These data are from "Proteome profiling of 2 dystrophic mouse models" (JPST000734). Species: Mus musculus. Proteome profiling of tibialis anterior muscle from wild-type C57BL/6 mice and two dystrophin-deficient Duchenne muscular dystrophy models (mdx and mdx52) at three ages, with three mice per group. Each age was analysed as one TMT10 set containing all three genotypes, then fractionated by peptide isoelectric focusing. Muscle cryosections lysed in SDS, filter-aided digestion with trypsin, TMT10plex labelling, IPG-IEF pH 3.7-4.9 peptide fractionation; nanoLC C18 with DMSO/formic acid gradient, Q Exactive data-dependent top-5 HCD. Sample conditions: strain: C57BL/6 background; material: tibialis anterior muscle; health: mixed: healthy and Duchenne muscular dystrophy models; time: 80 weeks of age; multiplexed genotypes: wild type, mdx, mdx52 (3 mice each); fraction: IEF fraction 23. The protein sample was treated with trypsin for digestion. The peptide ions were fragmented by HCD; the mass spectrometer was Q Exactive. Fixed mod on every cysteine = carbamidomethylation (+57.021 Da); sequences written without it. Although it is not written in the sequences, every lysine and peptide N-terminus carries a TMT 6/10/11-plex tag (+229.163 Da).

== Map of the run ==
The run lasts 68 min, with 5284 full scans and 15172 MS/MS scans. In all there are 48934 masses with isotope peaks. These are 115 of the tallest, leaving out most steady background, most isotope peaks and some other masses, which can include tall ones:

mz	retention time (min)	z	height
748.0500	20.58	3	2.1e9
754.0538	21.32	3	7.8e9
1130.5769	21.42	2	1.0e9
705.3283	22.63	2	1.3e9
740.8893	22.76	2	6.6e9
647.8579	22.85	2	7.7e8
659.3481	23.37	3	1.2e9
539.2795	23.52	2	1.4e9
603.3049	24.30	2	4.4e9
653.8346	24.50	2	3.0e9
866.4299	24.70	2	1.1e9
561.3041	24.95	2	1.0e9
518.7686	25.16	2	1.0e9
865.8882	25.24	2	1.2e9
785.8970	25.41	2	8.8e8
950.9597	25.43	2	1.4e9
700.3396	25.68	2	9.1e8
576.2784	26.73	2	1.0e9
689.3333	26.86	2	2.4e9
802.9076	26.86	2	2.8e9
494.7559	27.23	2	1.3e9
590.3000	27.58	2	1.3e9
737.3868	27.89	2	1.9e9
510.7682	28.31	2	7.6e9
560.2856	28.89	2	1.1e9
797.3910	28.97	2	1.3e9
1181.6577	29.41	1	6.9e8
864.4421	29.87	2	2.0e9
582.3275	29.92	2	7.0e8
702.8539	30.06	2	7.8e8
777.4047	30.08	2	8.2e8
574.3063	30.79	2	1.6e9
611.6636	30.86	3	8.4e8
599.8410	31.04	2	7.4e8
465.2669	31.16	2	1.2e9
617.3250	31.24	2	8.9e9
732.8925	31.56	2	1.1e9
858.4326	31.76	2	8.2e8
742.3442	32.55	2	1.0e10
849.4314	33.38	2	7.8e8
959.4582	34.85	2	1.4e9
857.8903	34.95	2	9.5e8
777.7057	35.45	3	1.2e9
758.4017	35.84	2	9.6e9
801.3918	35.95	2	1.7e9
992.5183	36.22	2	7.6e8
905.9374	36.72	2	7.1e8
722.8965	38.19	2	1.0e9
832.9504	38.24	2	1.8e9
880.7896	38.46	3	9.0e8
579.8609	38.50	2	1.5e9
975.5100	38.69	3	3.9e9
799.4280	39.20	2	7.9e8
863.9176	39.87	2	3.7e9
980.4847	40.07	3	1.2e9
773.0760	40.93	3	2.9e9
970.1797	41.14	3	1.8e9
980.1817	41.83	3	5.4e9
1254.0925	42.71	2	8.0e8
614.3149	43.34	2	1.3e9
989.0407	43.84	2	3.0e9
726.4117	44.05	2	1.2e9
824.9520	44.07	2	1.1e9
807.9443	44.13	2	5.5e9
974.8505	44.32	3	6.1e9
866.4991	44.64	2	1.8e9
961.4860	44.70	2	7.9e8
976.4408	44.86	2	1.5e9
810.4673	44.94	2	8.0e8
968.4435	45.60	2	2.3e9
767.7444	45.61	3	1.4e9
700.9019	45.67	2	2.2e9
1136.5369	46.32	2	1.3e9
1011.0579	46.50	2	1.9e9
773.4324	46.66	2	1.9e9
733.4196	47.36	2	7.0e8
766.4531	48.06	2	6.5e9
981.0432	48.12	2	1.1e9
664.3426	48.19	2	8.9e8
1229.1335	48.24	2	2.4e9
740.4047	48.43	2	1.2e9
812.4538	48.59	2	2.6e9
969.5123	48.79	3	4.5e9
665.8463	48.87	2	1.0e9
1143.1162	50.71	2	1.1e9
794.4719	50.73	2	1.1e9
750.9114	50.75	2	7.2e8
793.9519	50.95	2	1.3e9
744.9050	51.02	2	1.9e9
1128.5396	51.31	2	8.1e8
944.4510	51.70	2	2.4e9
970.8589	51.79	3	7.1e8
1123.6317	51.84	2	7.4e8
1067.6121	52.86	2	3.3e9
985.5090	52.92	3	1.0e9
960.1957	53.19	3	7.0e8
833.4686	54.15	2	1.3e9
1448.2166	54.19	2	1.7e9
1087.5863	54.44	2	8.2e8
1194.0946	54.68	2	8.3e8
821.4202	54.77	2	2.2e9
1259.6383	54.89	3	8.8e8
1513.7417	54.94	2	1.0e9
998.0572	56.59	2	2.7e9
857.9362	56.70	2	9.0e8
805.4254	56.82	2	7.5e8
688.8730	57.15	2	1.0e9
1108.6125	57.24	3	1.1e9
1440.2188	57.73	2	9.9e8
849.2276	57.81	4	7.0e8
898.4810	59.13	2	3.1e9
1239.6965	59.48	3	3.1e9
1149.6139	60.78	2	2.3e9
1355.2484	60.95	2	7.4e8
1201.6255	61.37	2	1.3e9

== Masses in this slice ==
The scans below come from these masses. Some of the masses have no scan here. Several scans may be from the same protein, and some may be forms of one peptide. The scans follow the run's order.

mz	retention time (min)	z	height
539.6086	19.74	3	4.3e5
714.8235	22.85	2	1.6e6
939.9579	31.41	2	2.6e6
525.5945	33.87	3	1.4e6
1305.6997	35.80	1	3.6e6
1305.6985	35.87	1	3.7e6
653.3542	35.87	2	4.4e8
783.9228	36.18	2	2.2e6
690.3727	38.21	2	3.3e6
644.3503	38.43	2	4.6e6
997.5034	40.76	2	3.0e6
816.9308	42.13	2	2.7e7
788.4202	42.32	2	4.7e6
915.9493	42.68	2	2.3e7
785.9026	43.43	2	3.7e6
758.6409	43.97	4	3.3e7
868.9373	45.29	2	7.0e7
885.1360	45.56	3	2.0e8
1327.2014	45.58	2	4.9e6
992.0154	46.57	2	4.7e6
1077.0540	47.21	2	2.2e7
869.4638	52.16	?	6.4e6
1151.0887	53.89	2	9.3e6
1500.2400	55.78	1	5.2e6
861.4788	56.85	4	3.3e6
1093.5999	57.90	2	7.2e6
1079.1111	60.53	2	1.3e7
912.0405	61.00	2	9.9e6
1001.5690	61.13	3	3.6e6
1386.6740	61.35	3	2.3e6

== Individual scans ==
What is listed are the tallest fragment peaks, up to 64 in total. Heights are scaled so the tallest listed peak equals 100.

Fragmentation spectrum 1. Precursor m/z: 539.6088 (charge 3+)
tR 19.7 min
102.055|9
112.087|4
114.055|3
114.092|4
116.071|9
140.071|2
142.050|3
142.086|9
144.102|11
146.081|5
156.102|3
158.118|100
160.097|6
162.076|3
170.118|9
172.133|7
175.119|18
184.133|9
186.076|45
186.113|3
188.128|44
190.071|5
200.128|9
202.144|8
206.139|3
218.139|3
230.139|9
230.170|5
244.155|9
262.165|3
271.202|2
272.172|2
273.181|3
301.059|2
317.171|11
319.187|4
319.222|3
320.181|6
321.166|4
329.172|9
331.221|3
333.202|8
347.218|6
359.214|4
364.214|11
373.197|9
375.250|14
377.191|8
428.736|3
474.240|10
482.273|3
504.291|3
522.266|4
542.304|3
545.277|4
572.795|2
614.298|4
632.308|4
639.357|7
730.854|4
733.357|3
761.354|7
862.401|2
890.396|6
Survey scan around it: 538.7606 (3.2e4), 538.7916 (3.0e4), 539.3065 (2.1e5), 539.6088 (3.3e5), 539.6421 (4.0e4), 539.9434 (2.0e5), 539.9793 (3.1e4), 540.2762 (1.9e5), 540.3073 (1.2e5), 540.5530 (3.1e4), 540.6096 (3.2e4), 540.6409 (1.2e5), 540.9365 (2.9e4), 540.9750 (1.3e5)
Assigned peaks:
mz,ion
175.119,y1
364.214,y6++
428.736,y7++
359.214,b1
474.240,b2
545.277,b3
632.308,b4
761.354,b5
890.396,b6
542.304,y4-NH3
639.357,y5-NH3
320.181,y5-NH3++
614.298,b4-H2O
331.221,a1
733.357,a5
862.401,a6
102.055,E immonium
112.087,R-NH3 immonium
230.170,whole tag
Call: EDASEEAPLRDR
How sure: 99%
Protein: Sarcalumenin (Srl, Q7TQ48)

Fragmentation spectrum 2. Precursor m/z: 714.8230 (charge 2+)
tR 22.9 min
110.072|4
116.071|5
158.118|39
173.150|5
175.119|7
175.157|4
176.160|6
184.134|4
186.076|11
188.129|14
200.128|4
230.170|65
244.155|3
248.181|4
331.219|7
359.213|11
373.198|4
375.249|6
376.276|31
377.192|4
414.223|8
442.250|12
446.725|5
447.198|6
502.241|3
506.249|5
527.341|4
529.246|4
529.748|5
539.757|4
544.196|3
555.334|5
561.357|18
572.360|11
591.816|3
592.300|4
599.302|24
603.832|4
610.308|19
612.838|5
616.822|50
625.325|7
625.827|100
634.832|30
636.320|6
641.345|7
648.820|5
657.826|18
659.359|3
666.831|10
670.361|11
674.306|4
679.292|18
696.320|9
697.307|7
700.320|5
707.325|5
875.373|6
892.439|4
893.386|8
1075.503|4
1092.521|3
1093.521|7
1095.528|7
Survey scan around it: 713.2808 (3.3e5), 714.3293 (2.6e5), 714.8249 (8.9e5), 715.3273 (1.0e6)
Assigned peaks: no ion series assigned
Call: no reliable match

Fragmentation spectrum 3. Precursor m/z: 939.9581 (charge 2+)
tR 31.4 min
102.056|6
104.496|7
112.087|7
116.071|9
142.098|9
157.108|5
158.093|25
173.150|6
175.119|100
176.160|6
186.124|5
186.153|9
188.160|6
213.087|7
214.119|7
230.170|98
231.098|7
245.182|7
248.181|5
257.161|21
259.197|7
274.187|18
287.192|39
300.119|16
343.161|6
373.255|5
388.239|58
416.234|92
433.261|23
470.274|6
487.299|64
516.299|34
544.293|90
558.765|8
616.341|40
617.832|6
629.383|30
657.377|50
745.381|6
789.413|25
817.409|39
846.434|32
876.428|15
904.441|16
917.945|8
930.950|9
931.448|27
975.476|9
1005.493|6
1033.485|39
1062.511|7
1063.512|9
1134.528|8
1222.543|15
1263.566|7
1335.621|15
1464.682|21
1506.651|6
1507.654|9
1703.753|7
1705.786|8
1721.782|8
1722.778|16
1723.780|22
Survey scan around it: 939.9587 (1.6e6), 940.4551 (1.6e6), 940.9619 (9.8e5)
Assigned peaks:
mz,ion
175.119,y1
274.187,y2
373.255,y3
487.299,y4
616.341,y5
745.381,y6
846.434,y7
975.476,y8
1062.511,y9
1222.543,y10
1335.621,y11
287.192,b1
416.234,b2
544.293,b3
657.377,b4
817.409,b5
904.441,b6
1033.485,b7
1134.528,b8
1263.566,b9
1506.651,b11
157.108,y1-H2O
158.093,y1-NH3
257.161,y2-NH3
470.274,y4-NH3
259.197,a1
388.239,a2
516.299,a3
629.383,a4
789.413,a5
1005.493,a7
930.950,precursor-H2O++
931.448,precursor-NH3++
186.124,int. NV-CO
213.087,int. ET-H2O
214.119,int. NV
231.098,int. ET
343.161,int. ENV
102.056,E immonium
112.087,R-NH3 immonium
230.170,whole tag
1063.512,y9 13C
1507.654,b11 13C
Call: GEQLCSETEENVVR
How sure: 99%
Protein: Ribonucleoside-diphosphate reductase subunit M2 B (Rrm2b, Q6PEE3)

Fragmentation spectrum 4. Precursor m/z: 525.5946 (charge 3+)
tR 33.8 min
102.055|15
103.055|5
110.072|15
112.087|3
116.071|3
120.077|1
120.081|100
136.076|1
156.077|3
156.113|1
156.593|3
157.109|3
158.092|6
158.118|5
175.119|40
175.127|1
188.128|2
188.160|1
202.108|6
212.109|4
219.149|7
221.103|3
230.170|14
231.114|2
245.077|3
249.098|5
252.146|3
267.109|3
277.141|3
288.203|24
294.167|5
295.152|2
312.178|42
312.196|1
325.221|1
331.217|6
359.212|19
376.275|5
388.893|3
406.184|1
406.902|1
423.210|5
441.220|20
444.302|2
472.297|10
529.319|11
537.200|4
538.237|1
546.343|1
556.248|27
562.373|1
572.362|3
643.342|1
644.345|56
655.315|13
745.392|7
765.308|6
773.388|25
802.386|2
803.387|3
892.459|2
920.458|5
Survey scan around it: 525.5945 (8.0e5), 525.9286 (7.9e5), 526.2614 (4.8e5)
Assigned peaks:
mz,ion
175.119,y1
312.178,y2
156.593,y2++
441.220,y3
556.248,y4
655.315,y5
802.386,y6
359.212,b1
472.297,b2
529.319,b3
644.345,b4
773.388,b5
920.458,b6
157.109,y1-H2O
158.092,y1-NH3
294.167,y2-H2O
295.152,y2-NH3
423.210,y3-H2O
212.109,y3-H2O++
538.237,y4-H2O
331.217,a1
444.302,a2
745.392,a5
892.459,a6
245.077,int. DE
249.098,int. EH-H2O
267.109,int. EH
102.055,E immonium
110.072,H immonium
112.087,R-NH3 immonium
120.081,F immonium
230.170,whole tag
Call: ELGDEFVDEHR
How sure: 99%
Protein: Fibronectin type III and SPRY domain-containing protein 2 (Fsd2, Q8BZ52)

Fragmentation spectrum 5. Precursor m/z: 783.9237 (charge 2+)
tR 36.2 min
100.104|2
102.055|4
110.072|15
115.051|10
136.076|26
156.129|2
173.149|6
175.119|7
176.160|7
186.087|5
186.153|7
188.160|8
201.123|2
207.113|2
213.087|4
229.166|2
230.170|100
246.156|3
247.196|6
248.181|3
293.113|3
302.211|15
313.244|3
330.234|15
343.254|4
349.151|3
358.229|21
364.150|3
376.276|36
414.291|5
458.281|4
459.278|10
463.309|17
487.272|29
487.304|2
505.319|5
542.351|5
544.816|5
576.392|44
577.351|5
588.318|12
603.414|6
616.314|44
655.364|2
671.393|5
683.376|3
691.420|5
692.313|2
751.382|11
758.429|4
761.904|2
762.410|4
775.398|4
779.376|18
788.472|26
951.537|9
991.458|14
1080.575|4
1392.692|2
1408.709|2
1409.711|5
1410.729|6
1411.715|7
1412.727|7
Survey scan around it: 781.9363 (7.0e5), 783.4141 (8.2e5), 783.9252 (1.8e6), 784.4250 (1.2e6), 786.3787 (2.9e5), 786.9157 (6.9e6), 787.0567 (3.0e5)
Assigned peaks:
mz,ion
376.276,y1
463.309,y2
576.392,y3
691.420,y4
788.472,y5
951.537,y6
1080.575,y7
358.229,b1
487.272,b2
616.314,b3
779.376,b4
991.458,b6
330.234,a1
459.278,a2
588.318,a3
751.382,a4
201.123,int. LS
213.087,int. PD
293.113,int. EY
102.055,E immonium
136.076,Y immonium
230.170,whole tag
Call: QEEYPDLSK
How sure: 99%
Protein: Creatine kinase M-type (Ckm, P07310)

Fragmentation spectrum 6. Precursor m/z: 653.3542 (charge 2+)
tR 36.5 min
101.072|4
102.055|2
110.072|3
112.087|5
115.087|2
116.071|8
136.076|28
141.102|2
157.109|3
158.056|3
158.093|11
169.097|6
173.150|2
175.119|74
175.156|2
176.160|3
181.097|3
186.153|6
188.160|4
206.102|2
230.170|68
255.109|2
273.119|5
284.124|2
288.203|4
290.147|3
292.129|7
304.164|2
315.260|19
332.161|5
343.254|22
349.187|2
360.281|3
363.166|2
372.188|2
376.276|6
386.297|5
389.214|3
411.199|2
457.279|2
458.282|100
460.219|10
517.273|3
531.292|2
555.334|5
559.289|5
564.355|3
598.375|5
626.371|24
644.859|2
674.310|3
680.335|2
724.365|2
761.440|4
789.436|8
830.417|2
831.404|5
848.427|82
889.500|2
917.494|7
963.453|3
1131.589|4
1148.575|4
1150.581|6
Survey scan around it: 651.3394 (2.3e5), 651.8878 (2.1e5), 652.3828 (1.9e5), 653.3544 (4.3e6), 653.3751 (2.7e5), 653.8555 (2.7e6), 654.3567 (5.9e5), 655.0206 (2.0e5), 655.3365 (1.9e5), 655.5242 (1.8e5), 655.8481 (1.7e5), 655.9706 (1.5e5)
Assigned peaks:
mz,ion
175.119,y1
290.147,y2
389.214,y3
517.273,y4
680.335,y5
848.427,y7
963.453,y8
343.254,b1
458.282,b2
555.334,b3
626.371,b4
789.436,b5
917.494,b6
1131.589,b8
157.109,y1-H2O
158.093,y1-NH3
273.119,y2-NH3
372.188,y3-NH3
332.161,y5-NH3++
830.417,y7-H2O
831.404,y7-NH3
315.260,a1
598.375,a4
761.440,a5
889.500,a6
141.102,int. PA-CO
169.097,int. PA
284.124,int. DPA
292.129,int. YQ
363.166,int. AYQ
460.219,int. PAYQ
559.289,int. PAYQV
101.072,Q immonium
112.087,R-NH3 immonium
136.076,Y immonium
230.170,whole tag
Call: LDPAYQVDR
How sure: 99%
Protein: Myosin-binding protein C, fast-type (Mybpc2, Q5XKE0)

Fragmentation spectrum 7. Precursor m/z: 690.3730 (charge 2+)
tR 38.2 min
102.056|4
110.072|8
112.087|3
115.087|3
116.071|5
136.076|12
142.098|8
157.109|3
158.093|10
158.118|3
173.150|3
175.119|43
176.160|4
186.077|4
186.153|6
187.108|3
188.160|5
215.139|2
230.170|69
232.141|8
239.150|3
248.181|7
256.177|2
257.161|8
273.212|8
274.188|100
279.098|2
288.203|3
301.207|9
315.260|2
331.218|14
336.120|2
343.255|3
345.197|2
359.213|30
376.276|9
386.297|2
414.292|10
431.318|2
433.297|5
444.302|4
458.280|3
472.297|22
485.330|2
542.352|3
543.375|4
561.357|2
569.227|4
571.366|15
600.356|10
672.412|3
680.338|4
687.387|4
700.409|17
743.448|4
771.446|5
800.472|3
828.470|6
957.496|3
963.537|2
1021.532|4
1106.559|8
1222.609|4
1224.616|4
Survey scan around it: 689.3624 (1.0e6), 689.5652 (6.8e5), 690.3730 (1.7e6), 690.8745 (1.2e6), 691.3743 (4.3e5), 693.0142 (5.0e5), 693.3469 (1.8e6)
Assigned peaks:
mz,ion
175.119,y1
274.188,y2
680.338,y6
1021.532,y9
359.213,b1
472.297,b2
571.366,b3
700.409,b4
771.446,b5
828.470,b6
1106.559,b8
157.109,y1-H2O
158.093,y1-NH3
256.177,y2-H2O
257.161,y2-NH3
331.218,a1
444.302,a2
543.375,a3
672.412,a4
743.448,a5
800.472,a6
279.098,int. YD
336.120,int. GYD
102.056,E immonium
112.087,R-NH3 immonium
136.076,Y immonium
230.170,whole tag
Call: ELVEAGYDVR
How sure: 99%
Protein: Palmitoyltransferase ZDHHC17 (Zdhhc17, Q80TN5) (or a close relative)

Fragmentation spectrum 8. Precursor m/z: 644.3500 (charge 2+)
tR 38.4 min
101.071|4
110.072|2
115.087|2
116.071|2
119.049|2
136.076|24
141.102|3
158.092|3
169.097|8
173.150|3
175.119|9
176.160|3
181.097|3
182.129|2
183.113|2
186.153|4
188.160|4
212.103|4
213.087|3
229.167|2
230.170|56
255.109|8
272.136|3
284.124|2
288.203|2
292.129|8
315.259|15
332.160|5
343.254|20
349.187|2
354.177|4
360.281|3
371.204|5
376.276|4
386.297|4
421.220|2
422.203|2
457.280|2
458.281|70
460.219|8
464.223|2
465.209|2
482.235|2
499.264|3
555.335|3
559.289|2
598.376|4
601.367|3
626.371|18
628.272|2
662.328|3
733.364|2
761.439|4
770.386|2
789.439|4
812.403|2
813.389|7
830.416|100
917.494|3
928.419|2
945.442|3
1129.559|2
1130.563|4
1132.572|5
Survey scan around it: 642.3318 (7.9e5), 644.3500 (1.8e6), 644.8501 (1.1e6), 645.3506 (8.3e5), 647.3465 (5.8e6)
Against scan 6, this peptide measures about 18.01 Da lighter. Recurring here: scan 6's b1, b2, b3, b4, b5, b6 and y1. Moved by the same mass: scan 6's y2 to 272.136, y3 to 371.204, y4 to 499.264, y5 to 662.328, y7 to 830.416.
Assigned peaks:
mz,ion
175.119,y1
272.136,y2
371.204,y3
499.264,y4
662.328,y5
733.364,y6
830.416,y7
945.442,y8
343.254,b1
458.281,b2
555.335,b3
626.371,b4
789.439,b5
917.494,b6
158.092,y1-NH3
255.109,y2-NH3
354.177,y3-NH3
482.235,y4-NH3
812.403,y7-H2O
813.389,y7-NH3
928.419,y8-NH3
464.223,y8-H2O++
315.259,a1
598.376,a4
761.439,a5
141.102,int. PA-CO
169.097,int. PA
213.087,int. DP
284.124,int. DPA
292.129,int. YQ
332.160,int. PAY
460.219,int. PAYQ
559.289,int. PAYQV
101.071,Q immonium
136.076,Y immonium
230.170,whole tag
Call: LDPAYQVD[-18.0106]R
How sure: 90%
Protein: Myosin-binding protein C, fast-type (Mybpc2, Q5XKE0)

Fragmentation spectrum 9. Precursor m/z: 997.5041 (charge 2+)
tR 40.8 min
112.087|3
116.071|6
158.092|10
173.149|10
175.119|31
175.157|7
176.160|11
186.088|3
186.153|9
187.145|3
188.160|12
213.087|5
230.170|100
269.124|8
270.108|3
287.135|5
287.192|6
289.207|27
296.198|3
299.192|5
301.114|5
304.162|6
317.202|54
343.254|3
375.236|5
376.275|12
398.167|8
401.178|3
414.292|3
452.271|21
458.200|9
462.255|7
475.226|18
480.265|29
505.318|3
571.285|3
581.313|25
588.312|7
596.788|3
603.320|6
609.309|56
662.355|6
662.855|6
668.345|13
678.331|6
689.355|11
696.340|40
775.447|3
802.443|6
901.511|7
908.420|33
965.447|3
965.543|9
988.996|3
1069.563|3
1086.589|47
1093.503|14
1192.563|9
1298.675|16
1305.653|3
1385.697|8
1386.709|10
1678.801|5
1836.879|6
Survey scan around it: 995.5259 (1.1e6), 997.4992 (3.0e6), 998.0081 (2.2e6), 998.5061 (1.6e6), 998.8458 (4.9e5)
Assigned peaks:
mz,ion
175.119,y1
304.162,y2
475.226,y4
588.312,y5
689.355,y6
802.443,y7
901.511,y8
1086.589,y10
1298.675,y12
1385.697,y13
317.202,b1
480.265,b2
609.309,b3
696.340,b4
908.420,b6
965.447,b7
1093.503,b8
1192.563,b9
1305.653,b10
158.092,y1-NH3
287.135,y2-NH3
401.178,y3-NH3
458.200,y4-NH3
571.285,y5-NH3
1069.563,y10-NH3
462.255,b2-H2O
678.331,b4-H2O
289.207,a1
452.271,a2
581.313,a3
668.345,a4
988.996,precursor-NH3++
186.088,int. GQ
213.087,int. PD
270.108,int. PDG
301.114,int. DGQ
398.167,int. PDGQ
112.087,R-NH3 immonium
230.170,whole tag
1386.709,y13 13C
Call: SYESPDGQVITIGNER
How sure: 75%
Other candidates: other (25%)

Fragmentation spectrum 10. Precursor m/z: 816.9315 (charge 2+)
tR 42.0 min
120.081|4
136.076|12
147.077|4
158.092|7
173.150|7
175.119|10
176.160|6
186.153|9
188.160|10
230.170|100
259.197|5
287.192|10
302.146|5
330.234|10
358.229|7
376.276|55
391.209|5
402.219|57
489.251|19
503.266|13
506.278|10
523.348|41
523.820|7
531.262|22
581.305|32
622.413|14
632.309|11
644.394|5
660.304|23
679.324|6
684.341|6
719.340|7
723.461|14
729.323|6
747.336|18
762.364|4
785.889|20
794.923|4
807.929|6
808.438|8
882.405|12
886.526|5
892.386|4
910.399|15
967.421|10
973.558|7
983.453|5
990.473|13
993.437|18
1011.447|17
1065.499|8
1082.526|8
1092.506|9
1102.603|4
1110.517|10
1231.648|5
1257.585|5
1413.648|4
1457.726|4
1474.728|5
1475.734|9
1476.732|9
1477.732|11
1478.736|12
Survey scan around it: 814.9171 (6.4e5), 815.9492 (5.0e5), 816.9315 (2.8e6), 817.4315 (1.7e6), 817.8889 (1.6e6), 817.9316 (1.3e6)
Assigned peaks:
mz,ion
376.276,y1
523.348,y2
622.413,y3
723.461,y4
886.526,y5
973.558,y6
1102.603,y7
1231.648,y8
287.192,b1
402.219,b2
531.262,b3
660.304,b4
747.336,b5
910.399,b6
1011.447,b7
1110.517,b8
1257.585,b9
729.323,b5-H2O
892.386,b6-H2O
993.437,b7-H2O
1092.506,b8-H2O
259.197,a1
503.266,a3
632.309,a4
719.340,a5
882.405,a6
983.453,a7
1082.526,a8
807.929,precursor-H2O++
120.081,F immonium
136.076,Y immonium
230.170,whole tag
808.438,precursor-H2O++ 13C
Call: GDEESYTVFK
How sure: 99%
Protein: Creatine kinase M-type (Ckm, P07310)

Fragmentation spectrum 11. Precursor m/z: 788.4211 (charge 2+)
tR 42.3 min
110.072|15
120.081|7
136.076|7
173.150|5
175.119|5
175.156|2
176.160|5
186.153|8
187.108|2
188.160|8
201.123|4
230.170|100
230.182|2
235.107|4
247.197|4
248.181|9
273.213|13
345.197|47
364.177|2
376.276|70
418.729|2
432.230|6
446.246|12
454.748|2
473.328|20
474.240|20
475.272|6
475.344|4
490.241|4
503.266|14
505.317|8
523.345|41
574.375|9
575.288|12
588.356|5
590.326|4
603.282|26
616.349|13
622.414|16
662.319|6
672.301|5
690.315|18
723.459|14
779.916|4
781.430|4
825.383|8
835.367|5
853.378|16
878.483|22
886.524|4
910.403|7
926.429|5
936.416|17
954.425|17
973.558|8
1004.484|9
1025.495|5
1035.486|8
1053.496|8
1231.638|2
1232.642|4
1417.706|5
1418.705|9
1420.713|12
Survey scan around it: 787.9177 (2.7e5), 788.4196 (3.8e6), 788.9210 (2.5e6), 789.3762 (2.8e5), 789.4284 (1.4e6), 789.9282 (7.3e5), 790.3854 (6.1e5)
Compared with scan 10, the neutral mass is about 57.02 Da lighter. The peaks in common include scan 10's y1, y2, y3, y4, y5, y6 and y8. Moved by the same mass: that scan's b2 to 345.197 (b1 here), b3 to 474.240 (b2 here), b4 to 603.282 (b3 here), b5 to 690.315 (b4 here), b6 to 853.378 (b5 here).
Assigned peaks:
mz,ion
376.276,y1
523.345,y2
622.414,y3
723.459,y4
886.524,y5
973.558,y6
1231.638,y8
345.197,b1
474.240,b2
603.282,b3
690.315,b4
853.378,b5
954.425,b6
1053.496,b7
672.301,b4-H2O
835.367,b5-H2O
936.416,b6-H2O
1035.486,b7-H2O
446.246,a2
575.288,a3
662.319,a4
825.383,a5
926.429,a6
1025.495,a7
201.123,int. TV
120.081,F immonium
136.076,Y immonium
230.170,whole tag
Call: DEESYTVFK
How sure: 99%
Protein: Creatine kinase M-type (Ckm, P07310)

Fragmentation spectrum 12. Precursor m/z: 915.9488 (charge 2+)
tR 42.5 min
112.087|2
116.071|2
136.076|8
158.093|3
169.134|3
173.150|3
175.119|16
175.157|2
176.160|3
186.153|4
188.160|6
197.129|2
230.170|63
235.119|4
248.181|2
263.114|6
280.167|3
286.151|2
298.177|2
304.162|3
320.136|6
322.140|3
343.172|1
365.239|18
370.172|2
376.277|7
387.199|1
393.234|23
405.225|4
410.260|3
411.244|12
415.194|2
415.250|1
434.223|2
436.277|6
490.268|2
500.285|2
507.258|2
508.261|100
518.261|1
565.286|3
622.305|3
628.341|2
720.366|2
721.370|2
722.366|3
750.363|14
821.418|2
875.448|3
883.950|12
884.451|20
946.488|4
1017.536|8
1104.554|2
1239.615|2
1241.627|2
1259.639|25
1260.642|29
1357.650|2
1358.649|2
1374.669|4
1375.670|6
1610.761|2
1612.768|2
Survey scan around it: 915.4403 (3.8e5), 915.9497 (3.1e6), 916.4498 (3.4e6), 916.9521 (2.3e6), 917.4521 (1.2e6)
Assigned peaks:
mz,ion
175.119,y1
304.162,y2
393.234,b1
508.261,b2
565.286,b3
622.305,b4
750.363,b5
946.488,b7
1104.554,b9
158.093,y1-NH3
286.151,y2-H2O
387.199,y3-CH4SO
500.285,y4-CH4SO
720.366,y6-CH4SO
821.418,y7-CH4SO
1017.536,y9-CH4SO
1259.639,y12-CH4SO
1374.669,y13-CH4SO
365.239,a1
722.366,a5
883.950,precursor-CH4SO++
169.134,int. PV-CO
197.129,int. PV
280.167,int. PVT-H2O
298.177,int. PVT
322.140,int. TGY
518.261,int. PVTGY
112.087,R-NH3 immonium
136.076,Y immonium
230.170,whole tag
884.451,precursor-CH4SO++ 13C
1260.642,y12-CH4SO 13C
1375.670,y13-CH4SO 13C
Call: YDGGQPVTGYLM[+15.9949]ER
How sure: 99%
Protein: Myosin-binding protein C, fast-type (Mybpc2, Q5XKE0)

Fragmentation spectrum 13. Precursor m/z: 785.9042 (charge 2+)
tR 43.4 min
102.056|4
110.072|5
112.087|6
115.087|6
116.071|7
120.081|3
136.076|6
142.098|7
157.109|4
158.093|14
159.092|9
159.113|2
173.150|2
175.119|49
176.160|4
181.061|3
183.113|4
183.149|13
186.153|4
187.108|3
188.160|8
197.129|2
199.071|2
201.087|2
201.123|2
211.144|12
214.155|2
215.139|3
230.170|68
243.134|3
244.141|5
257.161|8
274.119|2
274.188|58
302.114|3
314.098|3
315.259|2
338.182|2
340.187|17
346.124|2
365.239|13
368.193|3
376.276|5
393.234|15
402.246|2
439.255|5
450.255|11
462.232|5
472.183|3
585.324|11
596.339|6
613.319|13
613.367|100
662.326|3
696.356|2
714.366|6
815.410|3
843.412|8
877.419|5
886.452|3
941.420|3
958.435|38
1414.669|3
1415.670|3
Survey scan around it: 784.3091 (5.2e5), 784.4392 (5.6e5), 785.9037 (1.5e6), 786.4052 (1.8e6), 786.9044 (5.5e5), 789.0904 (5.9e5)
Assigned peaks:
mz,ion
175.119,y1
274.188,y2
613.367,y5
393.234,b1
450.255,b2
613.319,b3
714.366,b4
843.412,b5
958.435,b6
157.109,y1-H2O
158.093,y1-NH3
257.161,y2-NH3
596.339,y5-NH3
696.356,b4-H2O
365.239,a1
585.324,a3
815.410,a5
183.149,int. PL-CO
211.144,int. PL
215.139,int. LE-CO
243.134,int. LE
340.187,int. PLE
346.124,int. TED
439.255,int. PLEV
102.056,E immonium
112.087,R-NH3 immonium
136.076,Y immonium
230.170,whole tag
Call: YGYTEDPLEVR
How sure: 99%
Protein: Zinc finger protein 638 (Zfp638, E9QML5)

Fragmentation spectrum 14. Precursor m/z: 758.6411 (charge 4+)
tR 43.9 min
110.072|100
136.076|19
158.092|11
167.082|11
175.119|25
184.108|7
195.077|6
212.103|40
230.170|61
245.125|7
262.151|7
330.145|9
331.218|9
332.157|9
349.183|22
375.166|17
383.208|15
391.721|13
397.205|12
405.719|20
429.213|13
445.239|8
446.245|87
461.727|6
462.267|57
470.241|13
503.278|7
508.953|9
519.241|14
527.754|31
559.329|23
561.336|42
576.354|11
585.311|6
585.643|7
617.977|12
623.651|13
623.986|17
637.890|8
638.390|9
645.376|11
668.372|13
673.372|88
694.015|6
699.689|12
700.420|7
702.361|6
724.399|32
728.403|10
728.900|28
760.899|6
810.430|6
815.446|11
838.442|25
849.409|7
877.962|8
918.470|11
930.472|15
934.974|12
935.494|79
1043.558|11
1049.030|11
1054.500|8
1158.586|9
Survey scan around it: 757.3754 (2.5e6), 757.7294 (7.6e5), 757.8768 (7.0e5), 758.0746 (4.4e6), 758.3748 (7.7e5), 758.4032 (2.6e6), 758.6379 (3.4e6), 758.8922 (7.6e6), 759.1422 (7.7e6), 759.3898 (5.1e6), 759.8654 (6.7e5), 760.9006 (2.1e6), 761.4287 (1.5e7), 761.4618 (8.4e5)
Assigned peaks:
mz,ion
175.119,y1
262.151,y2
349.183,y3
462.267,y4
561.336,y5
724.399,y6
838.442,y7
935.494,y8
331.218,b1
446.245,b2
559.329,b3
673.372,b4
810.430,b5
405.719,b5++
470.241,b6++
1054.500,b7
527.754,b7++
508.953,b9+++
585.311,b12+++
934.974,b13++
623.651,b13+++
1049.030,b15++
699.689,b15+++
158.092,y1-NH3
245.125,y2-NH3
332.157,y3-NH3
445.239,y4-NH3
918.470,y8-NH3
397.205,b5-NH3++
461.727,b6-NH3++
519.241,b7-NH3++
645.376,a4
184.108,int. PN-CO
212.103,int. PN
375.166,int. PNY
110.072,H immonium
136.076,Y immonium
230.170,whole tag
585.643,b12+++ 13C
623.986,b13+++ 13C
Call: TDLNHEN[+0.9840]LKGGDDLDPNYVLSSR
How sure: 99%
Protein: Creatine kinase M-type (Ckm, P07310)

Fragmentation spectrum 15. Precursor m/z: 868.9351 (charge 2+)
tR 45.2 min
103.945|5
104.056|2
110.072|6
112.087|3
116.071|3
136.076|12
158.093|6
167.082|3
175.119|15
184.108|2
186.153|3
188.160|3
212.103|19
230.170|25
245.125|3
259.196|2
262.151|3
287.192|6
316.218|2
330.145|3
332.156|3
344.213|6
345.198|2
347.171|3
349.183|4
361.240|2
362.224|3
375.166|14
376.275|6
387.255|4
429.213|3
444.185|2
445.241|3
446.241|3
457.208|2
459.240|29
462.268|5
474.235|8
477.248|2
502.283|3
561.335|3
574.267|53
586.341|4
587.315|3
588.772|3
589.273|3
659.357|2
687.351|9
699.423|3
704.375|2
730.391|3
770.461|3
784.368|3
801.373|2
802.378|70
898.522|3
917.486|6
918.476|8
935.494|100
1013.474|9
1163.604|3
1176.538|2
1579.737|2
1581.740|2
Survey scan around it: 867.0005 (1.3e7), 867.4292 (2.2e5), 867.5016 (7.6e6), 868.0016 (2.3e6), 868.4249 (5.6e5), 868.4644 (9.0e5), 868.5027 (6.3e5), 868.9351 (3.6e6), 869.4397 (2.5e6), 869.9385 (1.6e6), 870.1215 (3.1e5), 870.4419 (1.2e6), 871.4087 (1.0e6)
Relative to scan 14, this peptide measures about 1294.68 Da lighter. The peaks in common include that scan's y1, y2, y3, y4, y5 and y8.
Assigned peaks:
mz,ion
175.119,y1
262.151,y2
349.183,y3
462.268,y4
561.335,y5
935.494,y8
1163.604,y10
287.192,b1
344.213,b2
459.240,b3
574.267,b4
687.351,b5
802.378,b6
1013.474,b8
1176.538,b9
158.093,y1-NH3
245.125,y2-NH3
332.156,y3-NH3
445.241,y4-NH3
917.486,y8-H2O
918.476,y8-NH3
784.368,b6-H2O
259.196,a1
316.218,a2
659.357,a5
184.108,int. PN-CO
212.103,int. PN
375.166,int. PNY
474.235,int. PNYV
587.315,int. PNYVL
112.087,R-NH3 immonium
136.076,Y immonium
230.170,whole tag
Call: GGDDLDPNYVLSSR
How sure: 99%
Protein: Creatine kinase M-type (Ckm, P07310) (or a close relative)

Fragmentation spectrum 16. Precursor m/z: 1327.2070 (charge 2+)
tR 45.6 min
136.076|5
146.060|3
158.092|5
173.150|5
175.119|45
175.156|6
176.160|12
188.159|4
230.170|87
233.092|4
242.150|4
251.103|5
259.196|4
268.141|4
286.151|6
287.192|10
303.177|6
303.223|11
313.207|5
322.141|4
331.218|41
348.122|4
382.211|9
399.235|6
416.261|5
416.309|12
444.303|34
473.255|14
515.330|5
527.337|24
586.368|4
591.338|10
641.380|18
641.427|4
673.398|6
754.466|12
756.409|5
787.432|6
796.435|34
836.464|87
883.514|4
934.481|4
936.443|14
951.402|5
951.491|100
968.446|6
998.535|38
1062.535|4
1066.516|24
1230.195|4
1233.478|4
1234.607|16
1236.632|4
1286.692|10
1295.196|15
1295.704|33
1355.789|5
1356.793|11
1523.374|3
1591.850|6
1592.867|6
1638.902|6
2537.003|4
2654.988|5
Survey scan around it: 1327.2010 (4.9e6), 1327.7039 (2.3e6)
Assigned peaks:
mz,ion
175.119,y1
303.177,y2
416.261,y3
515.330,y4
586.368,y5
673.398,y6
836.464,y7
951.491,y8
1066.516,y9
1234.607,y11
796.435,y12++
331.218,b1
444.303,b2
591.338,b3
1062.535,b7
158.092,y1-NH3
286.151,y2-NH3
399.235,y3-NH3
787.432,y12-H2O++
527.337,b3-CH4SO
754.466,b5-CH4SO
883.514,b6-CH4SO
998.535,b7-CH4SO
1355.789,b8-CH4SO
1638.902,b11-CH4SO
303.223,a1
416.309,a2
1295.196,precursor-CH4SO++
233.092,int. YS-H2O
242.150,int. LQ
251.103,int. YS
322.141,int. YSA
641.380,int. DKPA
136.076,Y immonium
230.170,whole tag
1295.704,precursor-CH4SO++ 13C
Call: TLM[+15.9949]LNEDKPADDYSAVLQR
How sure: 99%
Protein: Sarcalumenin (Srl, Q7TQ48)

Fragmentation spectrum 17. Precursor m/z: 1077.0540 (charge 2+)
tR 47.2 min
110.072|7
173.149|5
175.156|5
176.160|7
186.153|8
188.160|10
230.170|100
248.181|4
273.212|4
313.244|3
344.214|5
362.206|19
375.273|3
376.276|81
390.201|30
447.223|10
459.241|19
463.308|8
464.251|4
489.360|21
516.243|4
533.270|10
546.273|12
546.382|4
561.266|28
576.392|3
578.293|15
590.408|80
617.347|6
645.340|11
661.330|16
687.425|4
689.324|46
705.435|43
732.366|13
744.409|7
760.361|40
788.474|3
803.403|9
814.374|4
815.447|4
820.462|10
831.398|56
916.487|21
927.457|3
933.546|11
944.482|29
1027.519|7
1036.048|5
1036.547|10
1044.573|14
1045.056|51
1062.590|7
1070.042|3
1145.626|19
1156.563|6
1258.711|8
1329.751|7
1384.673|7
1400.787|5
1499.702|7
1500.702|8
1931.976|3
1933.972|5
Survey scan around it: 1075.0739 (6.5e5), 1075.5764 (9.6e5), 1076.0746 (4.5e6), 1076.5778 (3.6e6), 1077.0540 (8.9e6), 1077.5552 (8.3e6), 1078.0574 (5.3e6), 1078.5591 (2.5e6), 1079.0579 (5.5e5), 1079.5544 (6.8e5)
Assigned peaks:
mz,ion
376.276,y1
489.360,y2
590.408,y3
705.435,y4
820.462,y5
933.546,y6
1062.590,y7
390.201,b1
447.223,b2
561.266,b3
689.324,b4
760.361,b5
831.398,b6
944.482,b7
687.425,y4-H2O
1044.573,y7-H2O
1145.626,y8-CH4SO
1258.711,y9-CH4SO
1329.751,y10-CH4SO
1400.787,y11-CH4SO
814.374,b6-NH3
927.457,b7-NH3
1027.519,b8-CH4SO
1156.563,b9-CH4SO
1384.673,b11-CH4SO
1499.702,b12-CH4SO
362.206,a1
533.270,a3
661.330,a4
732.366,a5
803.403,a6
916.487,a7
1045.056,precursor-CH4SO++
230.170,whole tag
1500.702,b12-CH4SO 13C
Call: CGNQAAIM[+15.9949]ELDDTLK
How sure: 99%
Protein: Serine/threonine-protein phosphatase 2A catalytic subunit alpha isoform (Ppp2ca, P63330) (or a close relative)

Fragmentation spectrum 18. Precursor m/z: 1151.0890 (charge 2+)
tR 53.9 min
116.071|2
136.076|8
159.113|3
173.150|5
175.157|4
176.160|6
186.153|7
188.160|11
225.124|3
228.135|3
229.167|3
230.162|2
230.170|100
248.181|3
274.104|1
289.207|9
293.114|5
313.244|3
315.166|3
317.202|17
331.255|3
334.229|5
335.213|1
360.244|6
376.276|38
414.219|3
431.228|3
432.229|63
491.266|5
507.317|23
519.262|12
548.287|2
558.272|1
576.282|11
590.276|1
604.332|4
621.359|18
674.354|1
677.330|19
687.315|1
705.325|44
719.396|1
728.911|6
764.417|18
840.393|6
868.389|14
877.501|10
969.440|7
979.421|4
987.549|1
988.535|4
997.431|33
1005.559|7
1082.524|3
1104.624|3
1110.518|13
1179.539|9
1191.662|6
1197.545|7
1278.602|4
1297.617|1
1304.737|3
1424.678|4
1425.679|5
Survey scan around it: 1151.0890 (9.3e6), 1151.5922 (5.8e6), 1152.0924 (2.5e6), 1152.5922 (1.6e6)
Assigned peaks:
mz,ion
376.276,y1
507.317,y2
621.359,y3
764.417,y4
877.501,y5
1005.559,y6
1104.624,y7
1191.662,y8
1304.737,y9
317.202,b1
432.229,b2
519.262,b3
576.282,b4
705.325,b5
868.389,b6
997.431,b7
1110.518,b8
1197.545,b9
1424.678,b11
604.332,y3-NH3
987.549,y6-H2O
988.535,y6-NH3
414.219,b2-H2O
558.272,b4-H2O
687.315,b5-H2O
979.421,b7-H2O
1179.539,b9-H2O
1278.602,b10-H2O
289.207,a1
491.266,a3
548.287,a4
677.330,a5
840.393,a6
969.440,a7
1082.524,a8
228.135,int. VQ
274.104,int. SGE
293.114,int. EY
315.166,int. SVQ
136.076,Y immonium
230.170,whole tag
1425.679,b11 13C
Call: SDSGEYELSVQIE[+14.0157]NMK
How sure: 90%
Protein: Myosin-binding protein C, fast-type (Mybpc2, Q5XKE0)

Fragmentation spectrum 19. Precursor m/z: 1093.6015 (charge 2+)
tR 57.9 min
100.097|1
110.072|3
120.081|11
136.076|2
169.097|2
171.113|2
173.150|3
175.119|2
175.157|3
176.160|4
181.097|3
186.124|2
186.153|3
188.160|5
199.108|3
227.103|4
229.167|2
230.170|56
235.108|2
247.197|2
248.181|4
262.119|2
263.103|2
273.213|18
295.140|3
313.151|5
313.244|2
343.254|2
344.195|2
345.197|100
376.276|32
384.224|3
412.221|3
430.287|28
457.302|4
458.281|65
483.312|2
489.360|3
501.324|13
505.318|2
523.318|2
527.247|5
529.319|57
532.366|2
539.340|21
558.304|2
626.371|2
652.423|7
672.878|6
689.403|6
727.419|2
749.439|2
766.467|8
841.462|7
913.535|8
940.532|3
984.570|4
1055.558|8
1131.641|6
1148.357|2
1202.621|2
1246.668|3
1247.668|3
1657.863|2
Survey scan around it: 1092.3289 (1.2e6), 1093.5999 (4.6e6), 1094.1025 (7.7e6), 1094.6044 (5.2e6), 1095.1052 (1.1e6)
Assigned peaks:
mz,ion
376.276,y1
539.340,y2
652.423,y3
766.467,y4
913.535,y5
984.570,y6
1131.641,y7
1246.668,y8
345.197,b1
458.281,b2
529.319,b3
626.371,b4
727.419,b5
841.462,b6
940.532,b7
1055.558,b8
1202.621,b9
749.439,y4-NH3
430.287,a2
501.324,a3
169.097,int. AP
171.113,int. PT-CO
181.097,int. PT-H2O
199.108,int. PT
235.108,int. DF-CO
262.119,int. FN
263.103,int. DF
295.140,int. PTN-H2O
313.151,int. PTN
412.221,int. PTNV
527.247,int. PTNVD
120.081,F immonium
136.076,Y immonium
230.170,whole tag
1247.668,y8 13C
Call: DLAPTNVDFAFNLYK
How sure: 99%
Protein: Corticosteroid-binding globulin (Serpina6, Q06770)

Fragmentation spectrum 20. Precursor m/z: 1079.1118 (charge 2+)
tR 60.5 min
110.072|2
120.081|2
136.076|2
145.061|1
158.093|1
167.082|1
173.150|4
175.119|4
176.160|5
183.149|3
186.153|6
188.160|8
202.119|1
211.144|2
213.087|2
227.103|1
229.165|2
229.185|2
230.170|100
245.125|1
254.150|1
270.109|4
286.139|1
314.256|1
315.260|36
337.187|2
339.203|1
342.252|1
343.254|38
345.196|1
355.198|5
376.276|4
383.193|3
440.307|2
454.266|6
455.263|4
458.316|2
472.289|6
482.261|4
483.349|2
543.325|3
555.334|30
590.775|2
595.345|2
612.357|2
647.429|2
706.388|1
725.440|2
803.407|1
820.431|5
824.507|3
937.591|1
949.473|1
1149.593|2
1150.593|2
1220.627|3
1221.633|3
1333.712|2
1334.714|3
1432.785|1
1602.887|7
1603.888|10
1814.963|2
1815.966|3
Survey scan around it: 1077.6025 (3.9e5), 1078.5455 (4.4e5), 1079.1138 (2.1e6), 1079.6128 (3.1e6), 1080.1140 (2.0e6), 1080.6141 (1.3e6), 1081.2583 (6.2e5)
Assigned peaks:
mz,ion
175.119,y1
472.289,y4
543.325,y5
706.388,y6
820.431,y7
949.473,y8
1149.593,y10
1220.627,y11
1333.712,y12
1432.785,y13
1602.887,y15
1814.963,y17
343.254,b1
440.307,b2
555.334,b3
612.357,b4
725.440,b5
824.507,b6
937.591,b7
158.093,y1-NH3
245.125,y2-NH3
455.263,y4-NH3
803.407,y7-NH3
315.260,a1
183.149,int. PL-CO
211.144,int. PL
213.087,int. PN[+0.9840]
270.109,int. PN[+0.9840]G
286.139,int. N[+0.9840]GL
383.193,int. PN[+0.9840]GL
482.261,int. PN[+0.9840]GLV
595.345,int. PN[+0.9840]GLVI
136.076,Y immonium
230.170,whole tag
1150.593,y10 13C
1221.633,y11 13C
1334.714,y12 13C
1603.888,y15 13C
1815.966,y17 13C
Call: LPN[+0.9840]GLVIASLENYAPLSR
How sure: 99%
Protein: Cytochrome b-c1 complex subunit 2, mitochondrial (Uqcrc2, Q9DB77)

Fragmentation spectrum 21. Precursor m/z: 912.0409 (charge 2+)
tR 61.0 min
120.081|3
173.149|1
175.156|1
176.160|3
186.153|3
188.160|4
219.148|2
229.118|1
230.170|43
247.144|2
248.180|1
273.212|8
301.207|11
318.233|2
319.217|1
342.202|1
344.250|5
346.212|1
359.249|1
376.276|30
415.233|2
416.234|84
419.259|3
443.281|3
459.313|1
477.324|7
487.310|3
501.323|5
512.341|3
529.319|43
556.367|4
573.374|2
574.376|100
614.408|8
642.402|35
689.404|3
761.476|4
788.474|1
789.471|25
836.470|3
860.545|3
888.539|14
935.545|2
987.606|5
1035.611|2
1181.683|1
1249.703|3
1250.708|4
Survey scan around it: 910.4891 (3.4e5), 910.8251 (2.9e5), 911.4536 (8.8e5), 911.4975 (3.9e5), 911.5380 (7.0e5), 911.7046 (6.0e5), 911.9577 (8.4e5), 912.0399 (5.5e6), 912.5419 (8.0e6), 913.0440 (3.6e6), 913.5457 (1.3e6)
Assigned peaks:
mz,ion
376.276,y1
477.324,y2
574.376,y3
689.404,y4
836.470,y5
935.545,y6
1181.683,y8
301.207,b1
416.234,b2
529.319,b3
642.402,b4
789.471,b5
888.539,b6
987.606,b7
1249.703,b9
359.249,y1-NH3
459.313,y2-H2O
556.367,y3-H2O
273.212,a1
501.323,a3
614.408,a4
761.476,a5
860.545,a6
219.148,int. FV-CO
229.118,int. DL
247.144,int. FV
342.202,int. DLI
346.212,int. FVV
120.081,F immonium
230.170,whole tag
1250.708,b9 13C
Call: ADLIFVVFDPTK
How sure: 99%
Protein: Sarcalumenin (Srl, Q7TQ48)

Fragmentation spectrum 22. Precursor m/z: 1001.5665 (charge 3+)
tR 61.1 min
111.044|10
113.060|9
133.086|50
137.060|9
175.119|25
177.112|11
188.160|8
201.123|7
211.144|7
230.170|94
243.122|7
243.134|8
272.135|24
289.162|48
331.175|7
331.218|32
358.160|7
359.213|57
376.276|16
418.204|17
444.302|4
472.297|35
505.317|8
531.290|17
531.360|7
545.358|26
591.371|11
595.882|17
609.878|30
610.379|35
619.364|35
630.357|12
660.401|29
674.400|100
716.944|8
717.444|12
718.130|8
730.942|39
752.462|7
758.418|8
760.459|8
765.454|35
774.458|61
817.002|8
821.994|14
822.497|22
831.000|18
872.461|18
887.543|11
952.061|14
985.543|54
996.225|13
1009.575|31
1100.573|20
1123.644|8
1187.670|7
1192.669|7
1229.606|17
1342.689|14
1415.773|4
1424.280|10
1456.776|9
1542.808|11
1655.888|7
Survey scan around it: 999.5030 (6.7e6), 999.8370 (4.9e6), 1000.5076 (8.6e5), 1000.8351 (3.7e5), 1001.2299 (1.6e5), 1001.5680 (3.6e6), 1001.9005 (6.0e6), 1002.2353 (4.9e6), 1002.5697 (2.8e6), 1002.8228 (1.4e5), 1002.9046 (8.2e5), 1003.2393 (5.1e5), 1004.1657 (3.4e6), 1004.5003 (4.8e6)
Assigned peaks:
mz,ion
175.119,y1
289.162,y2
418.204,y3
531.290,y4
630.357,y5
758.418,y6
872.461,y7
985.543,y8
1100.573,y9
1229.606,y10
1342.689,y11
1542.808,y13
1655.888,y14
1192.669,y18++
359.213,b1
472.297,b2
619.364,b3
545.358,b5++
609.878,b6++
674.400,b7++
730.942,b8++
774.458,b9++
831.000,b10++
887.543,b11++
952.061,b12++
1009.575,b13++
272.135,y2-NH3
765.454,b9-H2O++
821.994,b10-H2O++
331.218,a1
444.302,a2
591.371,a3
201.123,int. IS
243.134,int. EI
358.160,int. LED
230.170,whole tag
610.379,b6++ 13C
822.497,b10-H2O++ 13C
Call: ELFLKEEISLLEDLNQVIENR
How sure: 99%
Protein: Sarcalumenin (Srl, Q7TQ48)

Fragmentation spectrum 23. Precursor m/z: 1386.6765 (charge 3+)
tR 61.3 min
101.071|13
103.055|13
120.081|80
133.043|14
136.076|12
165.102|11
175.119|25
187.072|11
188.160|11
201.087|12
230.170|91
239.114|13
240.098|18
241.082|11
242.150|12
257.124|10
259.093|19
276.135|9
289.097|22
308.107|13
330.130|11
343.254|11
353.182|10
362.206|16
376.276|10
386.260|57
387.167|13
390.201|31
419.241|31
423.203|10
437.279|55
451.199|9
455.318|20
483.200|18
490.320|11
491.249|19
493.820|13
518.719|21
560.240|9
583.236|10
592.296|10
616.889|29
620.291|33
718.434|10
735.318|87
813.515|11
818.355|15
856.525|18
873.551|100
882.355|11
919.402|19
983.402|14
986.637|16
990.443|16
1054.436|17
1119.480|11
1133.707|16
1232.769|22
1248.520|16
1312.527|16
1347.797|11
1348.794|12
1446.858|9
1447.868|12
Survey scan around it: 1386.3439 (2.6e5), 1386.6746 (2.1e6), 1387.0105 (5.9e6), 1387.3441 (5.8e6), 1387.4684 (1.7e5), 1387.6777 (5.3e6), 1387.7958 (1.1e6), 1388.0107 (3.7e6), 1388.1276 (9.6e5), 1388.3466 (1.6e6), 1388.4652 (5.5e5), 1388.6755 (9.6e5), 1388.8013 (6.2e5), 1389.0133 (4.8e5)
Assigned peaks:
mz,ion
175.119,y1
419.241,y3
873.551,y5
437.279,y5++
986.637,y6
493.820,y6++
1133.707,y7
1232.769,y8
616.889,y8++
1347.797,y9
1446.858,y10
390.201,b1
491.249,b2
620.291,b3
735.318,b4
882.355,b5
983.402,b6
1054.436,b7
1312.527,b9
856.525,y5-NH3
818.355,b5-CH4SO
919.402,b6-CH4SO
990.443,b7-CH4SO
1119.480,b8-CH4SO
1248.520,b9-CH4SO
362.206,a1
592.296,a3
187.072,int. GE
201.087,int. AE
241.082,int. EE-H2O
242.150,int. LQ
257.124,int. QQ
259.093,int. EE
276.135,int. QF
289.097,int. CQ
308.107,int. FC
330.130,int. AEE
423.203,int. QFF
455.318,int. PK
583.236,int. QFFC
101.071,Q immonium
120.081,F immonium
133.043,C(cam) immonium
136.076,Y immonium
230.170,whole tag
1348.794,y9 13C
1447.868,y10 13C
Call: CTEDM[+15.9949]TAEELQQFFCQYGEVVDVFIPKPFR
How sure: 99%
Protein: TAR DNA-binding protein 43 (Tardbp, Q921F2)

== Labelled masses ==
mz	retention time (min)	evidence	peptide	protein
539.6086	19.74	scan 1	EDASEEAPLRDR	Srl
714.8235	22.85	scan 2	unlabelled	-
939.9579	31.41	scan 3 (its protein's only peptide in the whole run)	GEQLCSETEENVVR	Rrm2b (rests on one peptide)
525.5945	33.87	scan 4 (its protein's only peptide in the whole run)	ELGDEFVDEHR	Fsd2 (rests on one peptide)
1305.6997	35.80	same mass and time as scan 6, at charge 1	LDPAYQVDR	Mybpc2
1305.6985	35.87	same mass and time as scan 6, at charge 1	LDPAYQVDR	Mybpc2
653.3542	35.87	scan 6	LDPAYQVDR	Mybpc2
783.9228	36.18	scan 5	QEEYPDLSK	Ckm
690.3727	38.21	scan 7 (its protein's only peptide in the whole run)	ELVEAGYDVR	Zdhhc17 (or a close relative) (rests on one peptide)
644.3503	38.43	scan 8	LDPAYQVD[-18.0106]R	Mybpc2
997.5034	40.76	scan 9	SYESPDGQVITIGNER (uncertain)	-
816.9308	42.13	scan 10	GDEESYTVFK	Ckm
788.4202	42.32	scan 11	DEESYTVFK	Ckm
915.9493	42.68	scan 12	YDGGQPVTGYLM[+15.9949]ER	Mybpc2
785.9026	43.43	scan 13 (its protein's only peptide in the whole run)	YGYTEDPLEVR	Zfp638 (rests on one peptide)
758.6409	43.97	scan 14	TDLNHEN[+0.9840]LKGGDDLDPNYVLSSR	Ckm
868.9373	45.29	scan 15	GGDDLDPNYVLSSR	Ckm (or a close relative)
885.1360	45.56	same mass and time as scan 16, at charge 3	TLM[+15.9949]LNEDKPADDYSAVLQR	Srl
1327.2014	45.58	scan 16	TLM[+15.9949]LNEDKPADDYSAVLQR	Srl
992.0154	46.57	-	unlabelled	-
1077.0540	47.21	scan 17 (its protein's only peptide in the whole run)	CGNQAAIM[+15.9949]ELDDTLK	Ppp2ca (or a close relative) (rests on one peptide)
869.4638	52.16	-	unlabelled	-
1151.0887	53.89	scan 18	SDSGEYELSVQIE[+14.0157]NMK	Mybpc2
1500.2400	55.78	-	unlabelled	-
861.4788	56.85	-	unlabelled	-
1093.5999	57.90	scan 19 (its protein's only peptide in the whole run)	DLAPTNVDFAFNLYK	Serpina6 (rests on one peptide)
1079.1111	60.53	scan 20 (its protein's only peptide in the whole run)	LPN[+0.9840]GLVIASLENYAPLSR	Uqcrc2 (rests on one peptide)
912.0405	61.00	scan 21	ADLIFVVFDPTK	Srl
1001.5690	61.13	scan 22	ELFLKEEISLLEDLNQVIENR	Srl
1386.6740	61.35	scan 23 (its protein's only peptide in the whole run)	CTEDM[+15.9949]TAEELQQFFCQYGEVVDVFIPKPFR	Tardbp (rests on one peptide)

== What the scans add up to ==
- Scans 1, 16, 21 and 22: 4 peptides of Sarcalumenin (Srl, Q7TQ48). These scans cover residues 23-34, 40-58, 217-228 and 304-324 of its 472 residues.
- Scans 5, 10, 11, 14 and 15: 5 peptides of Creatine kinase M-type (Ckm, P07310). These scans cover residues 17-25, 77-86 and 108-130 of its 381 residues. 1 of the peptides could also come from a close relative.
- Scans 6, 8, 12 and 18: 3 peptides of Myosin-binding protein C, fast-type (Mybpc2, Q5XKE0). These scans cover residues 257-265, 659-672 and 900-915 of its 1136 residues.